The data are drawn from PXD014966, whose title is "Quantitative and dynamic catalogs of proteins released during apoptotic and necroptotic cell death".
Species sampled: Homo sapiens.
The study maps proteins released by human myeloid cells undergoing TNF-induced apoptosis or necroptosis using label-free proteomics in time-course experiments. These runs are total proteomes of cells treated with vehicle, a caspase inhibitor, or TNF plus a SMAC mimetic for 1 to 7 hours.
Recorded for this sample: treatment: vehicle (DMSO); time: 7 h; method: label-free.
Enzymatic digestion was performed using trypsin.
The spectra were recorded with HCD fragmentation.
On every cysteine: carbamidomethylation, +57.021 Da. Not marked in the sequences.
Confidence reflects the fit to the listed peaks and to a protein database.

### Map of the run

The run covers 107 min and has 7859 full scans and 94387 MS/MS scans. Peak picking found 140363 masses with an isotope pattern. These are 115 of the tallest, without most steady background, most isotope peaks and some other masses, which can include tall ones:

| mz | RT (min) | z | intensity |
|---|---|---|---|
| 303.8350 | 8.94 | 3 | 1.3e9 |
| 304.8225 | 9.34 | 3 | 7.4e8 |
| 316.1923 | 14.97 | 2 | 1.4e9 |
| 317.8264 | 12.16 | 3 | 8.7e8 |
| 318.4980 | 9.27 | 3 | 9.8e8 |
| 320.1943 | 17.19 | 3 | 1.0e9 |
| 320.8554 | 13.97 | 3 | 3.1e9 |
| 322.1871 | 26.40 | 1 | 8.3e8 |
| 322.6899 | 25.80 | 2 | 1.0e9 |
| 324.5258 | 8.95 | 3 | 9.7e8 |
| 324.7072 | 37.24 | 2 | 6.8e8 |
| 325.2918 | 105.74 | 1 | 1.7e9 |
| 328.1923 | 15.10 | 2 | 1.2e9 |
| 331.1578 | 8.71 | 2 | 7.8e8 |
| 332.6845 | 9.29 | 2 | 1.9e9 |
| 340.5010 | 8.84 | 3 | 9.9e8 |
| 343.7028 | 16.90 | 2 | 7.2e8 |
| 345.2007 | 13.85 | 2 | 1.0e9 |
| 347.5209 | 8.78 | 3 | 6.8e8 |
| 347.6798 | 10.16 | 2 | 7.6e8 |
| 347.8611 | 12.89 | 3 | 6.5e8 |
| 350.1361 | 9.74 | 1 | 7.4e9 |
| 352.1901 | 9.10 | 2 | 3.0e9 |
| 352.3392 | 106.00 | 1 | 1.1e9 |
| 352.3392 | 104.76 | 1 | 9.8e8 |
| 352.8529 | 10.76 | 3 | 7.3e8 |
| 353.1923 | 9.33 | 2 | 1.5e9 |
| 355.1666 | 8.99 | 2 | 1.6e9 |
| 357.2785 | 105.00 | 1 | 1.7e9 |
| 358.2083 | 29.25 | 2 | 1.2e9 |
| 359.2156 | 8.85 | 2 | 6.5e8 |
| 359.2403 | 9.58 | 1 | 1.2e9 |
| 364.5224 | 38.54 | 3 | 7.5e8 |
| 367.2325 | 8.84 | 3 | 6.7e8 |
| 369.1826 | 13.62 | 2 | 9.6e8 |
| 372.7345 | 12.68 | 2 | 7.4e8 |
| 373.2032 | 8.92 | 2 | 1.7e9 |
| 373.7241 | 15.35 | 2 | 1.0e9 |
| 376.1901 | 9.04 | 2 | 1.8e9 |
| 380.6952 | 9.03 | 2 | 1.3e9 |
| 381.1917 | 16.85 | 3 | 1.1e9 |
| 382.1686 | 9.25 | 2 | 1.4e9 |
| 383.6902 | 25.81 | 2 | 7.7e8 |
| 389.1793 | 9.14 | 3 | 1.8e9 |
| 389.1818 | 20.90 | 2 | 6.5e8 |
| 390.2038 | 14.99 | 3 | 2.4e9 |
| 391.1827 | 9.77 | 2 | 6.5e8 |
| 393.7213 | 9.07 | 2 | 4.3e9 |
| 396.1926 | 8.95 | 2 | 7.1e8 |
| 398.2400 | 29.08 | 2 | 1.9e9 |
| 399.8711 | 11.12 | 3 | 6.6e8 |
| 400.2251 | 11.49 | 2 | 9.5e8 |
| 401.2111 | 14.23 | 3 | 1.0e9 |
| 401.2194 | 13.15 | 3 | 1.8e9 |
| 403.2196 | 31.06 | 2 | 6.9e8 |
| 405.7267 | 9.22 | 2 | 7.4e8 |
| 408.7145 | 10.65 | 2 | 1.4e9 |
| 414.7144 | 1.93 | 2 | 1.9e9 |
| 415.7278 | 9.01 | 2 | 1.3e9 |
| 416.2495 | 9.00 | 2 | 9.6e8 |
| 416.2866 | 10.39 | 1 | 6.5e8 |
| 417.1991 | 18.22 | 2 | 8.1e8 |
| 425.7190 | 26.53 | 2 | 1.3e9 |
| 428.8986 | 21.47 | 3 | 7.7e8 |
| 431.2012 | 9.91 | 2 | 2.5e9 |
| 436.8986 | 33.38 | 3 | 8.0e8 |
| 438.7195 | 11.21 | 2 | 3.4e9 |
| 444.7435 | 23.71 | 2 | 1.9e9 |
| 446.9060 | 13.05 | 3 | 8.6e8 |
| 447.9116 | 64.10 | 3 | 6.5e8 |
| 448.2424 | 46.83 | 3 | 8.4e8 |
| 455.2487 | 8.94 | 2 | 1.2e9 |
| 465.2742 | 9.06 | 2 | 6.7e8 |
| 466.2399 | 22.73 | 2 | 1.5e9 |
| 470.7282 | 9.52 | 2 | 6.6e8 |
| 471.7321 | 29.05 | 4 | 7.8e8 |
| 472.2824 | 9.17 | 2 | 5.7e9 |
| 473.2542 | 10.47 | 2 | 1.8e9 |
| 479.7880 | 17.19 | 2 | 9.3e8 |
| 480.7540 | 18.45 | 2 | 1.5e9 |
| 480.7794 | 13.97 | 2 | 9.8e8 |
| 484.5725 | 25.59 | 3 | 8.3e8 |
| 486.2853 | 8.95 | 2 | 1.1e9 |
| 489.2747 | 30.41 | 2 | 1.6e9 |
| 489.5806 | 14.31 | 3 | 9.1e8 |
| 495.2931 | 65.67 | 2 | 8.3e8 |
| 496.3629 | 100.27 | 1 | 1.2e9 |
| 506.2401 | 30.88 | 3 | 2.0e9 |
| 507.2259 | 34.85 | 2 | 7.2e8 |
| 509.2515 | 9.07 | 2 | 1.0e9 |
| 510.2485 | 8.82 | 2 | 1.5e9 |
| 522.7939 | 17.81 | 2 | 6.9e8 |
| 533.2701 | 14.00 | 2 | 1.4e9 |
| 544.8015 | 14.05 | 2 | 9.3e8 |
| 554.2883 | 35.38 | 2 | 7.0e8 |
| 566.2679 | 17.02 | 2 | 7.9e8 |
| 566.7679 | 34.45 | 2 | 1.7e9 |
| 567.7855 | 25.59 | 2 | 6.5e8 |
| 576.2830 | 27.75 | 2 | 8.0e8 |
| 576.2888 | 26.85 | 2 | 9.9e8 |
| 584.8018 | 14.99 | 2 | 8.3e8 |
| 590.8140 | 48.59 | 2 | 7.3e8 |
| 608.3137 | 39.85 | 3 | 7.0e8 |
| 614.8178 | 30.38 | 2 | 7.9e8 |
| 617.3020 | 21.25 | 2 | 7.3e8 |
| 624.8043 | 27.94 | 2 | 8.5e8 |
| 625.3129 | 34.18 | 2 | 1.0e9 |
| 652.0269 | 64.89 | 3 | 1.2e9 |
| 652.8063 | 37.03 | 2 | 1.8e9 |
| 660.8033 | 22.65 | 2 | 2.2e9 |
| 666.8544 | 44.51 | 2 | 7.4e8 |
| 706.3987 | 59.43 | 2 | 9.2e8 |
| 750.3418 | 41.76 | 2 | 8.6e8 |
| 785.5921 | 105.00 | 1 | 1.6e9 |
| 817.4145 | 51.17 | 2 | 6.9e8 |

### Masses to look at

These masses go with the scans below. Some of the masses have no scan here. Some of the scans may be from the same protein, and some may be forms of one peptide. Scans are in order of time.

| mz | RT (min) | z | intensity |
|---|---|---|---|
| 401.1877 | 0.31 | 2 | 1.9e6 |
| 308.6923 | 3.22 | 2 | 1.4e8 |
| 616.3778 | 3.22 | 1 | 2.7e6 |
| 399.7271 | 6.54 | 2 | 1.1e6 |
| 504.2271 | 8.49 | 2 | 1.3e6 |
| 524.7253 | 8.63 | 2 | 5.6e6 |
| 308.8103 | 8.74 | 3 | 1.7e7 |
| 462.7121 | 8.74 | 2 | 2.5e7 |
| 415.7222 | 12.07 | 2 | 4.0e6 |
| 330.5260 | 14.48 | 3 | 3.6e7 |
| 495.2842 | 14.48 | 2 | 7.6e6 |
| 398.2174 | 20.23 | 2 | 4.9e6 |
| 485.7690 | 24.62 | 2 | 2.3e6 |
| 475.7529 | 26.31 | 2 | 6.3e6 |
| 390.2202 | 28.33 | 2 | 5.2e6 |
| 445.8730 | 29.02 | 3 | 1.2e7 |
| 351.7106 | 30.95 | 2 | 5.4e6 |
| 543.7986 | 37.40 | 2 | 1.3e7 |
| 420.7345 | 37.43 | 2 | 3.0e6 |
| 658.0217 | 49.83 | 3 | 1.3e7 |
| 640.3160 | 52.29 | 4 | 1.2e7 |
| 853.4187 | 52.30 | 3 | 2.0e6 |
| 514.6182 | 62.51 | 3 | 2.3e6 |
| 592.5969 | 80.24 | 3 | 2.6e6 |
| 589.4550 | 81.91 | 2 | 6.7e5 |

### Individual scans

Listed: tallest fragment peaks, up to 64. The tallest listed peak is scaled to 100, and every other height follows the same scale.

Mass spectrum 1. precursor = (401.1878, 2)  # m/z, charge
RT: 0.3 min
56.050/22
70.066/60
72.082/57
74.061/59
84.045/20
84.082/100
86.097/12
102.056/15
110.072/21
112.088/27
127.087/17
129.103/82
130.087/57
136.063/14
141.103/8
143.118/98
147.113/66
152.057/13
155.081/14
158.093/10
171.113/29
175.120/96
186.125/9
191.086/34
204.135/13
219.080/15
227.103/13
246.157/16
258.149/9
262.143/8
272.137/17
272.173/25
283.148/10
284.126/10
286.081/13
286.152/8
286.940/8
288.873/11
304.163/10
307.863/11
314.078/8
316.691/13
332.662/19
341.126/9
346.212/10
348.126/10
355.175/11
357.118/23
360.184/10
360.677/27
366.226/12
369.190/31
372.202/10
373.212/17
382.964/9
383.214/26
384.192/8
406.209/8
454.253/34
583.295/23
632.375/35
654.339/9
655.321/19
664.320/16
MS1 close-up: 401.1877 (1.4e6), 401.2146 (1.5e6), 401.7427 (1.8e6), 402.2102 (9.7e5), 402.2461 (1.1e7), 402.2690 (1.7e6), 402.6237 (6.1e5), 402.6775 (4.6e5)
Annotation:
175.120  y1 +R
246.157  y2 +A
383.214  y3 +H
454.253  y4 +A
583.295  y5 +E
654.339  y6 +A
219.080  b2 +M[Oxidation]A
348.126  b3 +E
158.093  y1-NH3
283.148  y5-H2O²⁺
155.081  b2-CH4SO
284.126  b3-CH4SO
191.086  a2
369.190  precursor-CH4SO²⁺
84.045  immonium E-H2O
102.056  immonium E
110.072  immonium H
112.088  immonium R-NH3
Top hit: M[Oxidation]AEAHAR
Assignment confidence: 0.99
Not ruled out: nothing close
Protein: DNA replication licensing factor MCM2 (MCM2, P49736)

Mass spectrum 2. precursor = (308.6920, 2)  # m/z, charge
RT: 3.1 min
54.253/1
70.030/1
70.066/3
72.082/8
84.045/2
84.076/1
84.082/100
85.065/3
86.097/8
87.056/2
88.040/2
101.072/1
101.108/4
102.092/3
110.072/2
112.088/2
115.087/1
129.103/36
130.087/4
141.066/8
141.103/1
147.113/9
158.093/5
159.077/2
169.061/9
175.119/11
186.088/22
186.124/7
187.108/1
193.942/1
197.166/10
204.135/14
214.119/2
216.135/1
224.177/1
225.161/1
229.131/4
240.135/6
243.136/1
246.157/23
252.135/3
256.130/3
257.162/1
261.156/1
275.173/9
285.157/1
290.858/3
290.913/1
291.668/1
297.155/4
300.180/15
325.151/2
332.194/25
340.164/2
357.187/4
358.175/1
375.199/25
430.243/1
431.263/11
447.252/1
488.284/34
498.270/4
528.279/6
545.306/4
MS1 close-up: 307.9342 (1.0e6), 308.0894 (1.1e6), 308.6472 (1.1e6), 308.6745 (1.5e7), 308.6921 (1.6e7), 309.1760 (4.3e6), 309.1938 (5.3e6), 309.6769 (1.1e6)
Annotation:
147.113  y1 +K
204.135  y2 +G
261.156  y3 +G
431.263  y5 +GL
216.135  y5²⁺
488.284  y6 +G
186.124  b2 +KG
129.103  y1-H2O
130.087  y1-NH3
187.108  y2-NH3
101.108  a1
300.180  precursor-NH3²⁺
285.157  internal GGLG
84.082  immonium K-NH3
86.097  immonium L/I
Top hit: KGGLGGK
Assignment confidence: 0.95
Not ruled out: nothing close
Protein: Ribosome biogenesis regulatory protein homolog (RRS1, Q15050)

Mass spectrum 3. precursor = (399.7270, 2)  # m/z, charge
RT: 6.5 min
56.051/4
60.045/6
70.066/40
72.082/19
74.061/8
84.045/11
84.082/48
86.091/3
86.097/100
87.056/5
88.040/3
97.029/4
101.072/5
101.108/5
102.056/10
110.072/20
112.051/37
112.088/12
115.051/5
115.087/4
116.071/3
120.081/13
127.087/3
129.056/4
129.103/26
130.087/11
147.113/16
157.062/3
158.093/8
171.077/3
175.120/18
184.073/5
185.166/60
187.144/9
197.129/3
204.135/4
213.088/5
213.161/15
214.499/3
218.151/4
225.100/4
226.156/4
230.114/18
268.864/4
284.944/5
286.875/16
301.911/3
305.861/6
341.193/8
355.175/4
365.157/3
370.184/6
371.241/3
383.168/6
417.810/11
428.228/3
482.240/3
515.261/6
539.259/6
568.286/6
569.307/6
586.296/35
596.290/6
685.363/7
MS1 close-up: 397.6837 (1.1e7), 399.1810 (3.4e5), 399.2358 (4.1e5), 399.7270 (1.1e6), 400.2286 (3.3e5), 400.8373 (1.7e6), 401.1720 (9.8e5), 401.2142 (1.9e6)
Annotation:
147.113  y1 +K
204.135  y2 +G
341.193  y3 +H
428.228  y4 +S
515.261  y5 +S
586.296  y6 +A
685.363  y7 +V
213.161  b2 +IV
129.103  y1-H2O
130.087  y1-NH3
568.286  y6-H2O
185.166  a2
225.100  internal SH
383.168  internal ASSH
60.045  immonium S
72.082  immonium V
84.082  immonium K-NH3
86.097  immonium L/I
101.108  immonium K
110.072  immonium H
Top hit: IVASSHGK
Assignment confidence: 0.99
Not ruled out: nothing close
Protein: SWI/SNF-related matrix-associated actin-dependent regulator of chromatin subfamily B member 1 (SMARCB1, Q12824)

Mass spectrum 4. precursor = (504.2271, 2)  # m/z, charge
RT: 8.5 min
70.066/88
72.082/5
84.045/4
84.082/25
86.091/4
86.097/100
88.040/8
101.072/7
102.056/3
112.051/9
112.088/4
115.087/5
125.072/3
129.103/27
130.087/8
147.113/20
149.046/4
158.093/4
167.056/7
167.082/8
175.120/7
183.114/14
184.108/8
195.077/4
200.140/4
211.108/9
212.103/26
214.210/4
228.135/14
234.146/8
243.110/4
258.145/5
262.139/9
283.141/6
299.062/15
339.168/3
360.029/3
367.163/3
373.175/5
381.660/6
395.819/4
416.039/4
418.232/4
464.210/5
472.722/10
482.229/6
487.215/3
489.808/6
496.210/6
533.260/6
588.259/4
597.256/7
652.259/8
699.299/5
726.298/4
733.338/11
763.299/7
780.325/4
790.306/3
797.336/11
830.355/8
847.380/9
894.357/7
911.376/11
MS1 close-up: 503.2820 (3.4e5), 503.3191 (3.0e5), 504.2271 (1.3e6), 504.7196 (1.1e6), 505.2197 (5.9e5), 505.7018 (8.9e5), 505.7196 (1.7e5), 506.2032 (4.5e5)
Annotation:
147.113  y1 +K
262.139  y2 +D
652.259  y5 +M[Oxidation]DQ
780.325  y6 +Q
894.357  y7 +N
228.135  b2 +LN
129.103  y1-H2O
130.087  y1-NH3
373.175  y3-NH3
487.215  y4-H2O
588.259  y5-CH4SO
763.299  y6-NH3
381.660  y6-H2O²⁺
211.108  b2-NH3
339.168  b3-NH3
200.140  a2
84.045  immonium Q-NH3
84.082  immonium K-NH3
86.097  immonium L/I
88.040  immonium D
101.072  immonium Q
Top hit: LNQM[Oxidation]DQDK
Assignment confidence: 0.99
Not ruled out: nothing close
Protein: DNA replication licensing factor MCM2 (MCM2, P49736)

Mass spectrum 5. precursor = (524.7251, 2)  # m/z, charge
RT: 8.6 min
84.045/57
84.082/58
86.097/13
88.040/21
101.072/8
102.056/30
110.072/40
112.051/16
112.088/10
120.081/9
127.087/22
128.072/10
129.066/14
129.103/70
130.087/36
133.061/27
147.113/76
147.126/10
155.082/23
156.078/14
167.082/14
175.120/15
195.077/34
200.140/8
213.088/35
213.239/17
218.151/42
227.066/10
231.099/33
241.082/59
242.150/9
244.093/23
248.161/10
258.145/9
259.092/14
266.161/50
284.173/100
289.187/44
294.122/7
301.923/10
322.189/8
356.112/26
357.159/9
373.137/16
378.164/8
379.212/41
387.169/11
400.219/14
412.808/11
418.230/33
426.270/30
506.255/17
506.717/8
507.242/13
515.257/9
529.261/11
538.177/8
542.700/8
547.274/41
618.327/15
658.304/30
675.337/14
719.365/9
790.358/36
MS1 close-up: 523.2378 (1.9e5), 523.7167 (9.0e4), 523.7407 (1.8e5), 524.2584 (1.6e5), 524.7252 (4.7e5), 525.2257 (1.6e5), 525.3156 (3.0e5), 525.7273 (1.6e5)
Annotation:
147.113  y1 +K
218.151  y2 +A
289.187  y3 +A
418.230  y4 +E
547.274  y5 +E
675.337  y6 +Q
790.358  y7 +D
259.092  b2 +EE
129.103  y1-H2O
130.087  y1-NH3
200.140  y2-H2O
400.219  y4-H2O
529.261  y5-H2O
658.304  y6-NH3
387.169  y7-NH3²⁺
241.082  b2-H2O
356.112  b3-H2O
102.056  a1
231.099  a2
373.137  internal EDQ
84.045  immonium E-H2O
84.082  immonium K-NH3
88.040  immonium D
101.072  immonium Q
Top hit: EEDQEEAAK
Assignment confidence: 0.99
Not ruled out: nothing close
Protein: Ribosome biogenesis regulatory protein homolog (RRS1, Q15050)

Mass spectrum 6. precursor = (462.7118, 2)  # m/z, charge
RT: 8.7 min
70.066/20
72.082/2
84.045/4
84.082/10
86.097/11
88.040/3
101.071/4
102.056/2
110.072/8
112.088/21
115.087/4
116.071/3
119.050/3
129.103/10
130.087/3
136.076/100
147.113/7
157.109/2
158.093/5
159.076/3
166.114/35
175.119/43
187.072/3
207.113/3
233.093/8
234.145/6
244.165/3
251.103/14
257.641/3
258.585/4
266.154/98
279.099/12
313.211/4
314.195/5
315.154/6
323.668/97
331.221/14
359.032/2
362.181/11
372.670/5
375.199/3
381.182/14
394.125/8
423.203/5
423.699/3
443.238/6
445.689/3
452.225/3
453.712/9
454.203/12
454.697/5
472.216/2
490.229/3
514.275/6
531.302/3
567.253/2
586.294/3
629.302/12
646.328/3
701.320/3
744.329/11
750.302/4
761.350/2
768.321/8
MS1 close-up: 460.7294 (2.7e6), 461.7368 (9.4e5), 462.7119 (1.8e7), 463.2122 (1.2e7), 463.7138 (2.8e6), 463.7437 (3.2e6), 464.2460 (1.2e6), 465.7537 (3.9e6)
Annotation:
175.119  y1 +R
331.221  y2 +R
531.302  y4 +AE
266.154  y4²⁺
646.328  y5 +D
323.668  y5²⁺
761.350  y6 +D
381.182  y6²⁺
279.099  b2 +YD
394.125  b3 +D
750.302  b6 +AER
157.109  y1-H2O
158.093  y1-NH3
313.211  y2-H2O
314.195  y2-NH3
443.238  y3-NH3
514.275  y4-NH3
257.641  y4-NH3²⁺
629.302  y5-NH3
315.154  y5-NH3²⁺
744.329  y6-NH3
372.670  y6-NH3²⁺
251.103  a2
453.712  precursor-H2O²⁺
454.203  precursor-NH3²⁺
159.076  internal DA-CO
187.072  internal DA
472.216  internal DAER
84.045  immonium E-H2O
88.040  immonium D
102.056  immonium E
112.088  immonium R-NH3
136.076  immonium Y
Top hit: YDDAERR
Assignment confidence: 0.99
Not ruled out: nothing close
Protein: Elongation factor 1-delta (EEF1D, P29692)

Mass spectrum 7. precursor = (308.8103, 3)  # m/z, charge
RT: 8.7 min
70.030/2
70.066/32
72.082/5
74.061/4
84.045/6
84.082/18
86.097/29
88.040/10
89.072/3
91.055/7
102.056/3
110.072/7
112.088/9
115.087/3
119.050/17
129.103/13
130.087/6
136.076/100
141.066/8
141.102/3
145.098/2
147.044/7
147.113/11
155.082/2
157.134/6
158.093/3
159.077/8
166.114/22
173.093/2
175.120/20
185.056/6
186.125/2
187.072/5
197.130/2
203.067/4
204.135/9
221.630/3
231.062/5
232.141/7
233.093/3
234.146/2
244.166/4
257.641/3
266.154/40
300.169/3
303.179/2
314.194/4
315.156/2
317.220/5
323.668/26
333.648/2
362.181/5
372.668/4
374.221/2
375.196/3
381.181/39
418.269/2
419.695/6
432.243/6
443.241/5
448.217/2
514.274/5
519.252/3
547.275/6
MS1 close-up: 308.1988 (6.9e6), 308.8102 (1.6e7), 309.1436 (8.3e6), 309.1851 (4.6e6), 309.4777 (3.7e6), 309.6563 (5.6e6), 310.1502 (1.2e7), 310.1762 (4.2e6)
Same neutral mass as scan 6, at another charge and at about the same time. Recurring here: scan 6's y1, y4²⁺, y5²⁺ and y6²⁺.
Annotation:
175.120  y1 +R
166.114  y2²⁺ +R
266.154  y4²⁺ +AE
323.668  y5²⁺ +D
381.181  y6²⁺ +D
158.093  y1-NH3
314.194  y2-NH3
443.241  y3-NH3
221.630  y3-H2O²⁺
514.274  y4-NH3
257.641  y4-NH3²⁺
315.156  y5-NH3²⁺
372.668  y6-NH3²⁺
159.077  internal DA-CO
187.072  internal DA
203.067  internal DD-CO
231.062  internal DD
84.045  immonium E-H2O
88.040  immonium D
102.056  immonium E
112.088  immonium R-NH3
136.076  immonium Y
Top hit: YDDAERR
Assignment confidence: 0.99
Not ruled out: nothing close
Protein: Elongation factor 1-delta (EEF1D, P29692)

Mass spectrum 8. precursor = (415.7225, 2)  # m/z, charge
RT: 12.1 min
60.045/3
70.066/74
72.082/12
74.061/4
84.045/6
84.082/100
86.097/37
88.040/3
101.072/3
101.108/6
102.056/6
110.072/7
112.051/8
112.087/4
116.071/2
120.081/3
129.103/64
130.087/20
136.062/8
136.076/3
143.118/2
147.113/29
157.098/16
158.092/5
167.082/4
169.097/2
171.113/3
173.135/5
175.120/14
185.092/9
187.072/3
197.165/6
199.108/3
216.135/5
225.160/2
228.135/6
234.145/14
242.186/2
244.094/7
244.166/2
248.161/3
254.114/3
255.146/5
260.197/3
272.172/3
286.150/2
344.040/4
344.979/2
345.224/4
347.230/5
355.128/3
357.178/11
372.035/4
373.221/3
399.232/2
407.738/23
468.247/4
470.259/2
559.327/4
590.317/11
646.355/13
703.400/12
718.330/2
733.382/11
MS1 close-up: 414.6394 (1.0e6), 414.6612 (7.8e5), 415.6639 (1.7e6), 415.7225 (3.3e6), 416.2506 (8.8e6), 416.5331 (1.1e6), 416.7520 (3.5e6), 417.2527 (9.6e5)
Annotation:
175.120  y1 +R
272.172  y2 +P
373.221  y3 +T
559.327  y5 +SV
646.355  y6 +S
733.382  y7 +S
185.092  b2 +PS
158.092  y1-NH3
255.146  y2-NH3
228.135  y4-NH3²⁺
167.082  b2-H2O
254.114  b3-H2O
157.098  a2
60.045  immonium S
70.066  immonium P
72.082  immonium V
74.061  immonium T
112.087  immonium R-NH3
Top hit: PSSSVTPR
Assignment confidence: 0.99
Not ruled out: nothing close
Protein: Zinc finger CCCH domain-containing protein 7A (ZC3H7A, Q8IWR0)

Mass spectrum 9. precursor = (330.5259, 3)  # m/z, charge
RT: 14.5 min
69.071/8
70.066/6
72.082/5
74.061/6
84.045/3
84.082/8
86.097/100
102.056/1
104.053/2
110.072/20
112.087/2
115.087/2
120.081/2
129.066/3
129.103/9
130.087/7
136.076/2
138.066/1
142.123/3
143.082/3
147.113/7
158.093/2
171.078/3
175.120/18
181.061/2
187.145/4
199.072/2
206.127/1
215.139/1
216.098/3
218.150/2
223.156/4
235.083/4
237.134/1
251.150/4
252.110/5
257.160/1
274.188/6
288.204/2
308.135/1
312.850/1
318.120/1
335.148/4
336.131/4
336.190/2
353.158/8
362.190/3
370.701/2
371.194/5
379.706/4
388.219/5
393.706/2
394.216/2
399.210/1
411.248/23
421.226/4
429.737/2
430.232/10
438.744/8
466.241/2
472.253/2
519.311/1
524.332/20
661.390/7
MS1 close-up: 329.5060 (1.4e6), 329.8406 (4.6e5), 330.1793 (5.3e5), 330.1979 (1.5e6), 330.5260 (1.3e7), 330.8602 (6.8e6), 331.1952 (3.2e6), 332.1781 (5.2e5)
Annotation:
175.120  y1 +R
274.188  y2 +V
411.248  y3 +H
206.127  y3²⁺
524.332  y4 +I
661.390  y5 +H
388.219  y6²⁺ +N
438.744  y7²⁺ +T
215.139  b2 +IT
466.241  b4 +NH
158.093  y1-NH3
257.160  y2-NH3
394.216  y3-NH3
379.706  y6-NH3²⁺
429.737  y7-H2O²⁺
430.232  y7-NH3²⁺
187.145  a2
216.098  internal TN
223.156  internal HI-CO
237.134  internal HV
251.150  internal HI
252.110  internal NH
335.148  internal TNH-H2O
353.158  internal TNH
72.082  immonium V
74.061  immonium T
86.097  immonium L/I
110.072  immonium H
112.087  immonium R-NH3
Top hit: ITNHIHVR
Assignment confidence: 0.99
Not ruled out: nothing close
Protein: DNA replication licensing factor MCM2 (MCM2, P49736)

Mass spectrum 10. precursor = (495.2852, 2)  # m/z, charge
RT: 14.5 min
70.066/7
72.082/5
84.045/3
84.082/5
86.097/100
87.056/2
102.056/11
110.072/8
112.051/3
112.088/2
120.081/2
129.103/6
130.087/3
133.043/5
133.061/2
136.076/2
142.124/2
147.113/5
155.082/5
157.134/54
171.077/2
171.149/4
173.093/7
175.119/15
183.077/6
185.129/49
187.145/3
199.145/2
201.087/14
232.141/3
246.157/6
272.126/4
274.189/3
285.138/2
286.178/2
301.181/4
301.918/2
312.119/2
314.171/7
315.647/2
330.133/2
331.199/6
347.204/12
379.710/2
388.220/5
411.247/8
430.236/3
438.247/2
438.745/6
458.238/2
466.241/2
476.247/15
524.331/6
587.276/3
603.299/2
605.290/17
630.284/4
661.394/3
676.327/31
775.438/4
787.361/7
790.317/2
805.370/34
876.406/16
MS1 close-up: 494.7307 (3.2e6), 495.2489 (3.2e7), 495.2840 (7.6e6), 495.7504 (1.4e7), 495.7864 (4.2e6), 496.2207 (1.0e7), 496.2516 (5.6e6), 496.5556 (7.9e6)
Same neutral mass as scan 9, at another charge and at about the same time. Shared peaks include scan 9's b4, y1, y2, y3, y4, y5, y6²⁺ and y7²⁺.
Annotation:
175.119  y1 +R
274.189  y2 +V
411.247  y3 +H
524.331  y4 +I
661.394  y5 +H
331.199  y5²⁺
775.438  y6 +N
388.220  y6²⁺
438.745  y7²⁺ +T
466.241  b4
379.710  y6-NH3²⁺
430.236  y7-NH3²⁺
187.145  a2
438.247  a4
72.082  immonium V
86.097  immonium L/I
87.056  immonium N
110.072  immonium H
112.088  immonium R-NH3
Top hit: ITNHIHVR
Assignment confidence: 0.99
Not ruled out: nothing close
Protein: DNA replication licensing factor MCM2 (MCM2, P49736)

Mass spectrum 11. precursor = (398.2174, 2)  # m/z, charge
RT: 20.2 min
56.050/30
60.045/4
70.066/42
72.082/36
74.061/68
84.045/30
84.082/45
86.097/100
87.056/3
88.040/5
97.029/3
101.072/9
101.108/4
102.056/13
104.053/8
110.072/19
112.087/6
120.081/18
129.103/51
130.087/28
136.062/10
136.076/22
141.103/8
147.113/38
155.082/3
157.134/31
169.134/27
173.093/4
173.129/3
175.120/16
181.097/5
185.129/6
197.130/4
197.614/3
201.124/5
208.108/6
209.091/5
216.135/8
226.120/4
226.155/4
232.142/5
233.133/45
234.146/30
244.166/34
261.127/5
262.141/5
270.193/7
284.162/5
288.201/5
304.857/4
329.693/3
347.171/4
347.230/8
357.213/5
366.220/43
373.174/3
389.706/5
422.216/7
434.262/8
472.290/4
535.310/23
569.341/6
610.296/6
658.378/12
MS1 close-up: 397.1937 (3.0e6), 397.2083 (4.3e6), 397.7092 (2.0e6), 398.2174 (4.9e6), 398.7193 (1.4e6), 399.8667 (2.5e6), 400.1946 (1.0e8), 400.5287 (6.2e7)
Annotation:
147.113  y1 +K
234.146  y2 +S
347.230  y3 +L
434.262  y4 +S
535.310  y5 +T
261.127  b2 +M[Oxidation]I
129.103  y1-H2O
130.087  y1-NH3
216.135  y2-H2O
197.130  b2-CH4SO
233.133  a2
366.220  precursor-CH4SO²⁺
389.706  precursor-NH3²⁺
60.045  immonium S
74.061  immonium T
84.082  immonium K-NH3
86.097  immonium L/I
101.108  immonium K
104.053  immonium M
Top hit: M[Oxidation]ITSLSK
Assignment confidence: 0.99
Not ruled out: nothing close
Protein: DNA replication licensing factor MCM2 (MCM2, P49736)

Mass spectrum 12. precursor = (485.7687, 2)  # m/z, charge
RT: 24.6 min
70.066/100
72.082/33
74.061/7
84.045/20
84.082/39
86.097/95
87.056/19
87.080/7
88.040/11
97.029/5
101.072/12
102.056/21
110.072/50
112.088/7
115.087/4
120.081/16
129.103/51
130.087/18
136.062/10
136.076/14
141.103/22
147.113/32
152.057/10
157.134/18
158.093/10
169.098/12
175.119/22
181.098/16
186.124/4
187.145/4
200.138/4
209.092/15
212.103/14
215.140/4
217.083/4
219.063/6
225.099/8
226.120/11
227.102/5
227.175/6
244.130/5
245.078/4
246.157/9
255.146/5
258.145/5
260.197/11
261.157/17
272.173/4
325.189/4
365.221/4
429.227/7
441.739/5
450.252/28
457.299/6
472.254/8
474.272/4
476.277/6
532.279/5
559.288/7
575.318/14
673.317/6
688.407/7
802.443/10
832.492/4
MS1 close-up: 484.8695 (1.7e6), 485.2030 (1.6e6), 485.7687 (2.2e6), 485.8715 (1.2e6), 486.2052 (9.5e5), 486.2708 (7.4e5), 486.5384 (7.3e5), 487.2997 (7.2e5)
Annotation:
147.113  y1 +K
261.157  y2 +N
474.272  y4 +NV
575.318  y5 +T
688.407  y6 +L
802.443  y7 +N
450.252  y8²⁺ +P
169.098  b2 +AP
129.103  y1-H2O
130.087  y1-NH3
244.130  y2-NH3
441.739  y8-NH3²⁺
141.103  a2
255.146  a3
187.145  internal LT-CO
212.103  internal PN
215.140  internal LT
325.189  internal PNL
70.066  immonium P
72.082  immonium V
74.061  immonium T
84.082  immonium K-NH3
86.097  immonium L/I
87.056  immonium N
Top hit: APNLTNVNK
Assignment confidence: 0.99
Not ruled out: nothing close
Protein: DNA ligase 4 (LIG4, P49917)

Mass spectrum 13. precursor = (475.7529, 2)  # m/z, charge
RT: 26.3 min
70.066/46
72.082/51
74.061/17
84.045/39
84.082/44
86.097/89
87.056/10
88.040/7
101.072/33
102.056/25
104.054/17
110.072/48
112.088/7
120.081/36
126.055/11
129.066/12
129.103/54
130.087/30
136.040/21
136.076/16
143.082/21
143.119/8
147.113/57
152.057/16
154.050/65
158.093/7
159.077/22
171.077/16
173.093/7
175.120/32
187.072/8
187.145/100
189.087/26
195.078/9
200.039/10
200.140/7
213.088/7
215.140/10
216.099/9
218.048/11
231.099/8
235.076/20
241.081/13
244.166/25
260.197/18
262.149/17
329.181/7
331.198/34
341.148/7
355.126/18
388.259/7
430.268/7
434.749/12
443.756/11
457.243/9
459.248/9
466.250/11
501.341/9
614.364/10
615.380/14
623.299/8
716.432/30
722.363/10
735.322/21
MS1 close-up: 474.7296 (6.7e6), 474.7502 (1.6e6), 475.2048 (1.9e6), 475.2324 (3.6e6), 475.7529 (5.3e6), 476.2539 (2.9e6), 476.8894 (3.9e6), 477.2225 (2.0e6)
Annotation:
147.113  y1 +K
260.197  y2 +I
388.259  y3 +Q
501.341  y4 +L
615.380  y5 +N
716.432  y6 +T
235.076  b2 +SM[Oxidation]
129.103  y1-H2O
130.087  y1-NH3
171.077  b2-CH4SO
443.756  precursor-CH4SO²⁺
329.181  internal TNL
457.243  internal TNLQ
74.061  immonium T
84.045  immonium Q-NH3
84.082  immonium K-NH3
86.097  immonium L/I
87.056  immonium N
101.072  immonium Q
104.054  immonium M
Top hit: SM[Oxidation]TNLQIK
Assignment confidence: 0.99
Not ruled out: nothing close
Protein: ATP-dependent RNA helicase DDX19A (DDX19A, Q9NUU7)

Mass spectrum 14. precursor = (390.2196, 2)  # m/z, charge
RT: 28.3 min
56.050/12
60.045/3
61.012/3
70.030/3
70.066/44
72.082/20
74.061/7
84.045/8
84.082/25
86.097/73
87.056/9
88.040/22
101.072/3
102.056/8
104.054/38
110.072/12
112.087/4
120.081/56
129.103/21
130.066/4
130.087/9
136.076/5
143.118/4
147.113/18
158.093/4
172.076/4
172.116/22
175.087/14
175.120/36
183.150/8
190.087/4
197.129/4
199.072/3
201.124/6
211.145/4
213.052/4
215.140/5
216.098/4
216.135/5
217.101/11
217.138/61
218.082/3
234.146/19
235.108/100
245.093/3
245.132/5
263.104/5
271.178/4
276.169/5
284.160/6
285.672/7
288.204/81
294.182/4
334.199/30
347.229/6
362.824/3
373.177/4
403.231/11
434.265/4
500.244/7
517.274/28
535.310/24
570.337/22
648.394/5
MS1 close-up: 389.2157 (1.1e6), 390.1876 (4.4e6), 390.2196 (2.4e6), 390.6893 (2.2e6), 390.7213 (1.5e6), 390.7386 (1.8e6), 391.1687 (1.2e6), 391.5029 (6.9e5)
Relative to scan 11, the neutral mass is about 16.00 Da lighter. The peaks in common include scan 11's y1, y2, y3, y4 and y5. Shifted by that mass: that scan's b2 to 245.132.
Annotation:
147.113  y1 +K
234.146  y2 +S
347.229  y3 +L
434.265  y4 +S
535.310  y5 +T
648.394  y6 +I
245.132  b2 +MI
129.103  y1-H2O
130.087  y1-NH3
216.135  y2-H2O
217.138  a2
60.045  immonium S
74.061  immonium T
84.082  immonium K-NH3
86.097  immonium L/I
104.054  immonium M
Top hit: MITSLSK
Assignment confidence: 0.99
Not ruled out: nothing close
Protein: DNA replication licensing factor MCM2 (MCM2, P49736)

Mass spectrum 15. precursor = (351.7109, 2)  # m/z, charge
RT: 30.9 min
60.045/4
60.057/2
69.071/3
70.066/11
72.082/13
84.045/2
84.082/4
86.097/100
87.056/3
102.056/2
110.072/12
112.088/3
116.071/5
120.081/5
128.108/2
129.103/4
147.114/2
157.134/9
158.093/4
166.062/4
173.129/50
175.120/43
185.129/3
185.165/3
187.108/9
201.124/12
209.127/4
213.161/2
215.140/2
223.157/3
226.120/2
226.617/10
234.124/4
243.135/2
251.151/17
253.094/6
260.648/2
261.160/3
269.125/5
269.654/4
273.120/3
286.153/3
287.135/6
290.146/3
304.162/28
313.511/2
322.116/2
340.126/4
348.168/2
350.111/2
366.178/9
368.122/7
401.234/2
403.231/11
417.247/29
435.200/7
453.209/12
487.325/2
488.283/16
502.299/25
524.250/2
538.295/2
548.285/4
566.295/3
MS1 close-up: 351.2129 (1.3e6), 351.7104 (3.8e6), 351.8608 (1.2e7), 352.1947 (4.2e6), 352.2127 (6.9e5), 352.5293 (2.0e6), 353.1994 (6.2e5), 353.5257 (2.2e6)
Annotation: none
Top hit: unknown
Part of the spectrum fits: LHDSLAIER [z=3] - y1 175.120, b2 251.151, y2 304.162, b3 366.178, y3 417.247, b4 453.209, y4 488.283, b5 566.295

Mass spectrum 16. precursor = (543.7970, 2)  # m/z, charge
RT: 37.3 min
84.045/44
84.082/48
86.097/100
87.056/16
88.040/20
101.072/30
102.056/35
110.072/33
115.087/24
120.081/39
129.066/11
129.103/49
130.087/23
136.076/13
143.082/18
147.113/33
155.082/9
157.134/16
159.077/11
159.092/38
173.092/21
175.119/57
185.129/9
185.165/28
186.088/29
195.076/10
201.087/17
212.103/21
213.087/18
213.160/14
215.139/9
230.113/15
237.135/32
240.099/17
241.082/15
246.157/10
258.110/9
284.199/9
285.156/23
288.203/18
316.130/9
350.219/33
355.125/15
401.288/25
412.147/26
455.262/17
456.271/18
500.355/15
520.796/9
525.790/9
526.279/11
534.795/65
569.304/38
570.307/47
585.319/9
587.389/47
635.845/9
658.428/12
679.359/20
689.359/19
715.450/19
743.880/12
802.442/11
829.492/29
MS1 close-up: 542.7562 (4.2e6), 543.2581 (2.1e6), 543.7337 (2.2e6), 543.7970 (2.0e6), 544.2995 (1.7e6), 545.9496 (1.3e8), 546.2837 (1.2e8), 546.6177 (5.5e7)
Annotation:
175.119  y1 +R
288.203  y2 +L
401.288  y3 +I
500.355  y4 +V
587.389  y5 +S
658.428  y6 +A
715.450  y7 +G
829.492  y8 +N
258.110  b2 +QE
240.099  b2-H2O
241.082  b2-NH3
355.125  b3-NH3
412.147  b4-NH3
101.072  a1
230.113  a2
534.795  precursor-H2O²⁺
84.045  immonium E-H2O
86.097  immonium L/I
87.056  immonium N
102.056  immonium E
Top hit: QENGASVILR
Assignment confidence: 0.99
Not ruled out: nothing close
Protein: Elongation factor 1-delta (EEF1D, P29692)

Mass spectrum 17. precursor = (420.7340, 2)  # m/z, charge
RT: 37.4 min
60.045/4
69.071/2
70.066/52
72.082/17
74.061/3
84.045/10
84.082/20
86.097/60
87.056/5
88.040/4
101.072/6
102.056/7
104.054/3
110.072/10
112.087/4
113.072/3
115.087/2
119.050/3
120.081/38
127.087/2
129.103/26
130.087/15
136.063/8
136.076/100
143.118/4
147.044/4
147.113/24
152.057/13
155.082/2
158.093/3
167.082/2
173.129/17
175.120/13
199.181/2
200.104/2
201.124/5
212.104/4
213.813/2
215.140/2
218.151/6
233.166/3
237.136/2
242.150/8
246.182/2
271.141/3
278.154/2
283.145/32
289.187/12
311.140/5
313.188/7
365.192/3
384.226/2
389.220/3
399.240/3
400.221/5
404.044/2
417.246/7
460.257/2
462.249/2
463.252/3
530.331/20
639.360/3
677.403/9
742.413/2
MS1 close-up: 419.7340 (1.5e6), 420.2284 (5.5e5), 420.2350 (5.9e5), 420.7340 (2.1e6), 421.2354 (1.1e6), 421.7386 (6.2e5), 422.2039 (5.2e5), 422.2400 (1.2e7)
Annotation:
147.113  y1 +K
218.151  y2 +A
289.187  y3 +A
417.246  y4 +Q
530.331  y5 +L
677.403  y6 +F
311.140  b2 +YF
129.103  y1-H2O
130.087  y1-NH3
201.124  y2-NH3
399.240  y4-H2O
400.221  y4-NH3
283.145  a2
200.104  internal QA
242.150  internal LQ
271.141  internal QAA
313.188  internal LQA
384.226  internal LQAA
389.220  internal FLQ
460.257  internal FLQA
84.045  immonium Q-NH3
84.082  immonium K-NH3
86.097  immonium L/I
101.072  immonium Q
120.081  immonium F
136.076  immonium Y
Top hit: YFLQAAK
Assignment confidence: 0.99
Not ruled out: nothing close
Protein: Xaa-Pro aminopeptidase 1 (XPNPEP1, Q9NQW7)

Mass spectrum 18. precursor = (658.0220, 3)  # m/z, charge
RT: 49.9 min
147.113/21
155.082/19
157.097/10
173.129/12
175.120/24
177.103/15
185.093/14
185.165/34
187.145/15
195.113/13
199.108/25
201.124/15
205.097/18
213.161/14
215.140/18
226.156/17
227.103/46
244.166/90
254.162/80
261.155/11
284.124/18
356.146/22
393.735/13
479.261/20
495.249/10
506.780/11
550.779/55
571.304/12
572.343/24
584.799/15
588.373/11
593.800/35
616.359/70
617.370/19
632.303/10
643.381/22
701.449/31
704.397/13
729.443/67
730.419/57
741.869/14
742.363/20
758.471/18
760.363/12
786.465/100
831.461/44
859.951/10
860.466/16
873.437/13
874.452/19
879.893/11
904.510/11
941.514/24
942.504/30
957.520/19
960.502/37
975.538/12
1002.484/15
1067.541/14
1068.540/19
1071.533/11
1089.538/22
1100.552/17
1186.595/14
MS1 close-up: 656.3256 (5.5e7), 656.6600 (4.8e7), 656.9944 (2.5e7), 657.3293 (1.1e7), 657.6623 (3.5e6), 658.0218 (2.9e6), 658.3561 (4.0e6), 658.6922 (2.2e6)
Annotation:
147.113  y1 +K
244.166  y2 +P
572.343  y6
643.381  y7 +A
730.419  y8 +S
831.461  y9 +T
960.502  y10 +E
1089.538  y11 +E
1186.595  y12 +P
593.800  y12²⁺
859.951  y18²⁺
254.162  b2 +PR
616.359  b6
729.443  b7 +L
786.465  b8 +G
393.735  b8²⁺
506.780  b10²⁺ +PE
571.304  b11²⁺ +E
226.156  y2-H2O
942.504  y10-H2O
1071.533  y11-H2O
584.799  y12-H2O²⁺
701.449  a7
758.471  a8
155.082  internal GP
195.113  internal PP
199.108  internal PE-CO
227.103  internal PE
284.124  internal GPE
356.146  internal PEE
Top hit: PRPPPALGPEETSASAGLPK
Assignment confidence: 0.99
Not ruled out: nothing close
Protein: Protein SET (SET, Q01105)

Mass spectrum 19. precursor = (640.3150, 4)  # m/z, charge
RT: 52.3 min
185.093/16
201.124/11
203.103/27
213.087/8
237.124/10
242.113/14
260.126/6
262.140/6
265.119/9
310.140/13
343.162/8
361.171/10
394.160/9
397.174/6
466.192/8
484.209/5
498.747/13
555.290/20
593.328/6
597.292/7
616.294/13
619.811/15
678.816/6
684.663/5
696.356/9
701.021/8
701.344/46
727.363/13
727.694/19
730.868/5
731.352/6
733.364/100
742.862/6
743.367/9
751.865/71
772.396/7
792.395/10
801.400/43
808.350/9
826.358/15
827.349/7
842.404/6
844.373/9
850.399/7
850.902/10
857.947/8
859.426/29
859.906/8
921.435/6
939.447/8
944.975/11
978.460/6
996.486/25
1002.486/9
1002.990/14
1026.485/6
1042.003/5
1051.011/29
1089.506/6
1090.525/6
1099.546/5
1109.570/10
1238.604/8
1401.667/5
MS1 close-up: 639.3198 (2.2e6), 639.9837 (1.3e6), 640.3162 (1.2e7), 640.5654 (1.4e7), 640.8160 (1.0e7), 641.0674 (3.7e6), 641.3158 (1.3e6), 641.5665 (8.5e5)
Annotation:
262.140  y2 +DK
616.294  y5 +PEQ
772.396  y6 +R
859.426  y7 +S
996.486  y8 +H
498.747  y8²⁺
1109.570  y9 +L
555.290  y9²⁺
1238.604  y10 +E
619.811  y10²⁺
1401.667  y11 +Y
701.344  y11²⁺
751.865  y12²⁺ +T
801.400  y13²⁺ +V
857.947  y14²⁺ +L
944.975  y16²⁺ +SS
1002.486  y17²⁺ +D
1051.011  y18²⁺ +P
1099.546  y19²⁺ +P
733.364  y19³⁺
203.103  b2 +TT
260.126  b3 +G
361.171  b4 +T
844.373  b9
842.404  y7-NH3
742.862  y12-H2O²⁺
792.395  y13-H2O²⁺
1042.003  y18-H2O²⁺
1090.525  y19-H2O²⁺
185.093  b2-H2O
242.113  b3-H2O
343.162  b4-H2O
826.358  b9-H2O
939.447  b10-H2O
201.124  internal SL
213.087  internal PD
237.124  internal TY-CO
265.119  internal TY
310.140  internal PPD
394.160  internal TYE
397.174  internal PPDS
597.292  internal PPDSSL
743.367  y12-H2O²⁺ M+1
1002.990  y17²⁺ M+1
Top hit: TTGTPPDSSLVTYELHSRPEQDK
Assignment confidence: 0.99
Not ruled out: nothing close
Protein: Dynactin subunit 2 (DCTN2, Q13561)

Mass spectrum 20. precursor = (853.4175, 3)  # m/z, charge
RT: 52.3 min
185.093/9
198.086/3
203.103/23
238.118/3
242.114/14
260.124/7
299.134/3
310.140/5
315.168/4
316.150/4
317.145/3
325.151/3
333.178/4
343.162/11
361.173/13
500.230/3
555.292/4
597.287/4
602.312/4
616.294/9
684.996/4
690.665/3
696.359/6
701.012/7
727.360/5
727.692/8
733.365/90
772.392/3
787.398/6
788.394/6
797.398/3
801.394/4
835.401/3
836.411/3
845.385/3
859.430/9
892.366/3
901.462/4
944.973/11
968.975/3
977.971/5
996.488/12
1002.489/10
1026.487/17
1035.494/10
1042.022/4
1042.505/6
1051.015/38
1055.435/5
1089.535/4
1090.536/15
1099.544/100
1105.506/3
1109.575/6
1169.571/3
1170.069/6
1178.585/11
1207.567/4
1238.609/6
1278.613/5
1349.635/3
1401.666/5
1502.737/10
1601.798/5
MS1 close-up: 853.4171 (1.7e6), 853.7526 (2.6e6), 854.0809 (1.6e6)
The same neutral mass as scan 19, in a different charge state and at about the same time. The peaks in common include that scan's y9²⁺, y10, y11, y13²⁺, y16²⁺, y17²⁺, y18²⁺ and y19²⁺.
Annotation:
616.294  y5
772.392  y6 +R
859.430  y7 +S
996.488  y8 +H
1109.575  y9 +L
555.292  y9²⁺
1238.609  y10 +E
1401.666  y11 +Y
1502.737  y12 +T
1601.798  y13 +V
801.394  y13²⁺
901.462  y15²⁺ +SL
944.973  y16²⁺ +S
1002.489  y17²⁺ +D
1051.015  y18²⁺ +P
1099.544  y19²⁺ +P
1178.585  y21²⁺ +GT
203.103  b2 +TT
260.124  b3 +G
361.173  b4 +T
1042.022  y18-H2O²⁺
1042.505  y18-NH3²⁺
1090.536  y19-H2O²⁺
1169.571  y21-H2O²⁺
1170.069  y21-NH3²⁺
185.093  b2-H2O
242.114  b3-H2O
343.162  b4-H2O
333.178  a4
310.140  internal PPD
597.287  internal PPDSSL
Top hit: TTGTPPDSSLVTYELHSRPEQDK
Assignment confidence: 0.99
Not ruled out: nothing close
Protein: Dynactin subunit 2 (DCTN2, Q13561)

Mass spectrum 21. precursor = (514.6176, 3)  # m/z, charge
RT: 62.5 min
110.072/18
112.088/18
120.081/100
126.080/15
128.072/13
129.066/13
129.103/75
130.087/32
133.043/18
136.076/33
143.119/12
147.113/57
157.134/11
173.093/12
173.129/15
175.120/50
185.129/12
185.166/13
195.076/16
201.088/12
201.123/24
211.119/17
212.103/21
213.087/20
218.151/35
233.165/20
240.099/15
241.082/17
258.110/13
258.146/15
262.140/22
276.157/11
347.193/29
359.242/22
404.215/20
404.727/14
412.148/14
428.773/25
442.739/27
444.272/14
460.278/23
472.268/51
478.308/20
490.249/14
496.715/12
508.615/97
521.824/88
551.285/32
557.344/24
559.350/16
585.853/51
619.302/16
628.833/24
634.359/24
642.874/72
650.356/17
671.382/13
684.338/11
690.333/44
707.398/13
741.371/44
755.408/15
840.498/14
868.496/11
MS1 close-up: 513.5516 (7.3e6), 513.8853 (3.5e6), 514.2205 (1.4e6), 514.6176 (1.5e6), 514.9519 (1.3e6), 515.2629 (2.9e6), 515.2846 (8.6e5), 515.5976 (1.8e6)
Annotation:
175.120  y1 +R
359.242  y3 +IA
428.773  y7²⁺
478.308  y8²⁺ +V
521.824  y9²⁺ +S
557.344  y10²⁺ +A
585.853  y11²⁺ +G
642.874  y12²⁺ +N
707.398  y13²⁺ +E
258.110  b2 +QE
634.359  y12-NH3²⁺
240.099  b2-H2O
241.082  b2-NH3
412.148  b4-NH3
508.615  precursor-H2O³⁺
258.146  internal ASV
112.088  immonium R-NH3
Top hit: QENGASVILRDIAR
Assignment confidence: 0.99
Not ruled out: nothing close
Protein: Elongation factor 1-delta (EEF1D, P29692)
Further peaks fit a co-eluting peptide: ARPFPDGLAEDIDK [z=3] - y1 147.113, y2 262.140, b4 472.268, y4 490.249, y6 690.333, b7 741.371

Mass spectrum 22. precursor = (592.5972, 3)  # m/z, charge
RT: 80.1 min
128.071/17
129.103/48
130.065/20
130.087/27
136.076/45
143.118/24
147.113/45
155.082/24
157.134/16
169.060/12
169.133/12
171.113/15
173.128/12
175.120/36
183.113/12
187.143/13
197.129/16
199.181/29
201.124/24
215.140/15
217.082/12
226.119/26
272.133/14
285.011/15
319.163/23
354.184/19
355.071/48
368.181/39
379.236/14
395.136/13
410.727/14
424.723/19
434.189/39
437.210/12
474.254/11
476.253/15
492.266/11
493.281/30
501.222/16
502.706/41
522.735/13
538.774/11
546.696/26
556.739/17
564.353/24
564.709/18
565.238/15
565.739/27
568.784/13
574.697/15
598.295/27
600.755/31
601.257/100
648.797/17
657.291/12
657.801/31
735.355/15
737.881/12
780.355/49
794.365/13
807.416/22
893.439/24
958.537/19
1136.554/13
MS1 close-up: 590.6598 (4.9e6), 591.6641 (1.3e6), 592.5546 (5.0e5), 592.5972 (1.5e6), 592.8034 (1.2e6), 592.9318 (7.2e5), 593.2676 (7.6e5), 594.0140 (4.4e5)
Annotation:
272.133  b2 +DR
598.295  b6
735.355  b7 +H
368.181  b7²⁺
424.723  b8²⁺ +I
474.254  b9²⁺ +V
565.238  b10²⁺ +E[Cation:Fe]
600.755  b11²⁺ +A
657.291  b12²⁺ +L
Top hit: DRPSAAHIVEALETDV with an iron(III) ion in place of three protons (+52.911 Da); the site is not settled
Assignment confidence: 0.40
Not ruled out: nothing close
Protein: Lymphokine-activated killer T-cell-originated protein kinase (PBK, Q96KB5), if the peptide is right

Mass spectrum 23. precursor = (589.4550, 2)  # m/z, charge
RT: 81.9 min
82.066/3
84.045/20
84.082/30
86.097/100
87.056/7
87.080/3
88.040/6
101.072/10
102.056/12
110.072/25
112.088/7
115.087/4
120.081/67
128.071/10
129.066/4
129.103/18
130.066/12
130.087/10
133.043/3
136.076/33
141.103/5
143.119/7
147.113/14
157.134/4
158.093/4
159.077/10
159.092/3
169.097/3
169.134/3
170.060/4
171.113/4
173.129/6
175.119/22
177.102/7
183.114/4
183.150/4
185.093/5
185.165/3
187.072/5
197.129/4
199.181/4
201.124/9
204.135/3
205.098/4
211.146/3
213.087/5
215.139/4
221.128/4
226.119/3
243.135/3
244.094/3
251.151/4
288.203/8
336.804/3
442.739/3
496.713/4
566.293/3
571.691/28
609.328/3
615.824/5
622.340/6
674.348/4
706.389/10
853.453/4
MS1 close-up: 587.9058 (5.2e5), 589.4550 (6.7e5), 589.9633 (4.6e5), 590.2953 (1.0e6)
Annotation: none
Top hit: not identified

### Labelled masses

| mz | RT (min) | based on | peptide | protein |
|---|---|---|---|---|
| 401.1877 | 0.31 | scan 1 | M[Oxidation]AEAHAR | MCM2 |
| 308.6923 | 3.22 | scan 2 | KGGLGGK | RRS1 |
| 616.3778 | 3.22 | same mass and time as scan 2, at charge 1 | KGGLGGK | RRS1 |
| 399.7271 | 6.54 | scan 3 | IVASSHGK | SMARCB1 |
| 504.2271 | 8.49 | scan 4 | LNQM[Oxidation]DQDK | MCM2 |
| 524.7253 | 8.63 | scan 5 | EEDQEEAAK | RRS1 |
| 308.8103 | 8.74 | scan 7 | YDDAERR | EEF1D |
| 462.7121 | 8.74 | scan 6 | YDDAERR | EEF1D |
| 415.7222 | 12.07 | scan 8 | PSSSVTPR | ZC3H7A |
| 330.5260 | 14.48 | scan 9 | ITNHIHVR | MCM2 |
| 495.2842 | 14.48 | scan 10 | ITNHIHVR | MCM2 |
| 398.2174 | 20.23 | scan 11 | M[Oxidation]ITSLSK | MCM2 |
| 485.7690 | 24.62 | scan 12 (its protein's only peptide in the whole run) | APNLTNVNK | LIG4 (rests on one peptide) |
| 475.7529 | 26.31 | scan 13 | SM[Oxidation]TNLQIK | DDX19A |
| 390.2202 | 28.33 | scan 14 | MITSLSK | MCM2 |
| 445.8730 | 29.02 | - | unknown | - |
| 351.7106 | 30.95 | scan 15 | unknown | - |
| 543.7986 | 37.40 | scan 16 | QENGASVILR | EEF1D |
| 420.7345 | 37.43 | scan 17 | YFLQAAK | XPNPEP1 |
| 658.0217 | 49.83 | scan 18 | PRPPPALGPEETSASAGLPK | SET |
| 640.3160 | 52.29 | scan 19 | TTGTPPDSSLVTYELHSRPEQDK | DCTN2 |
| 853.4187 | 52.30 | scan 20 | TTGTPPDSSLVTYELHSRPEQDK | DCTN2 |
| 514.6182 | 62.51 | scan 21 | QENGASVILRDIAR | EEF1D |
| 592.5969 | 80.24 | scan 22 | DRPSAAHIVEALETDV with an iron(III) ion in place of three protons (+52.911 Da); the site is not settled (only a guess) | PBK, if the peptide is right |
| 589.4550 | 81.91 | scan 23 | unknown | - |

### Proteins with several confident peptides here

- Scans 1, 4, 9, 10, 11 and 14: 4 peptides of DNA replication licensing factor MCM2 (MCM2, P49736). These scans cover residues 277-284, 463-469, 735-742 and 773-779 of its 904 residues.
- Scans 2 and 5: 2 peptides of Ribosome biogenesis regulatory protein homolog (RRS1, Q15050). These scans cover residues 294-302 and 335-341 of its 365 residues.
- Scans 6, 7, 16 and 21: 3 peptides of Elongation factor 1-delta (EEF1D, P29692). These scans cover residues 18-24 and 39-52 of its 281 residues.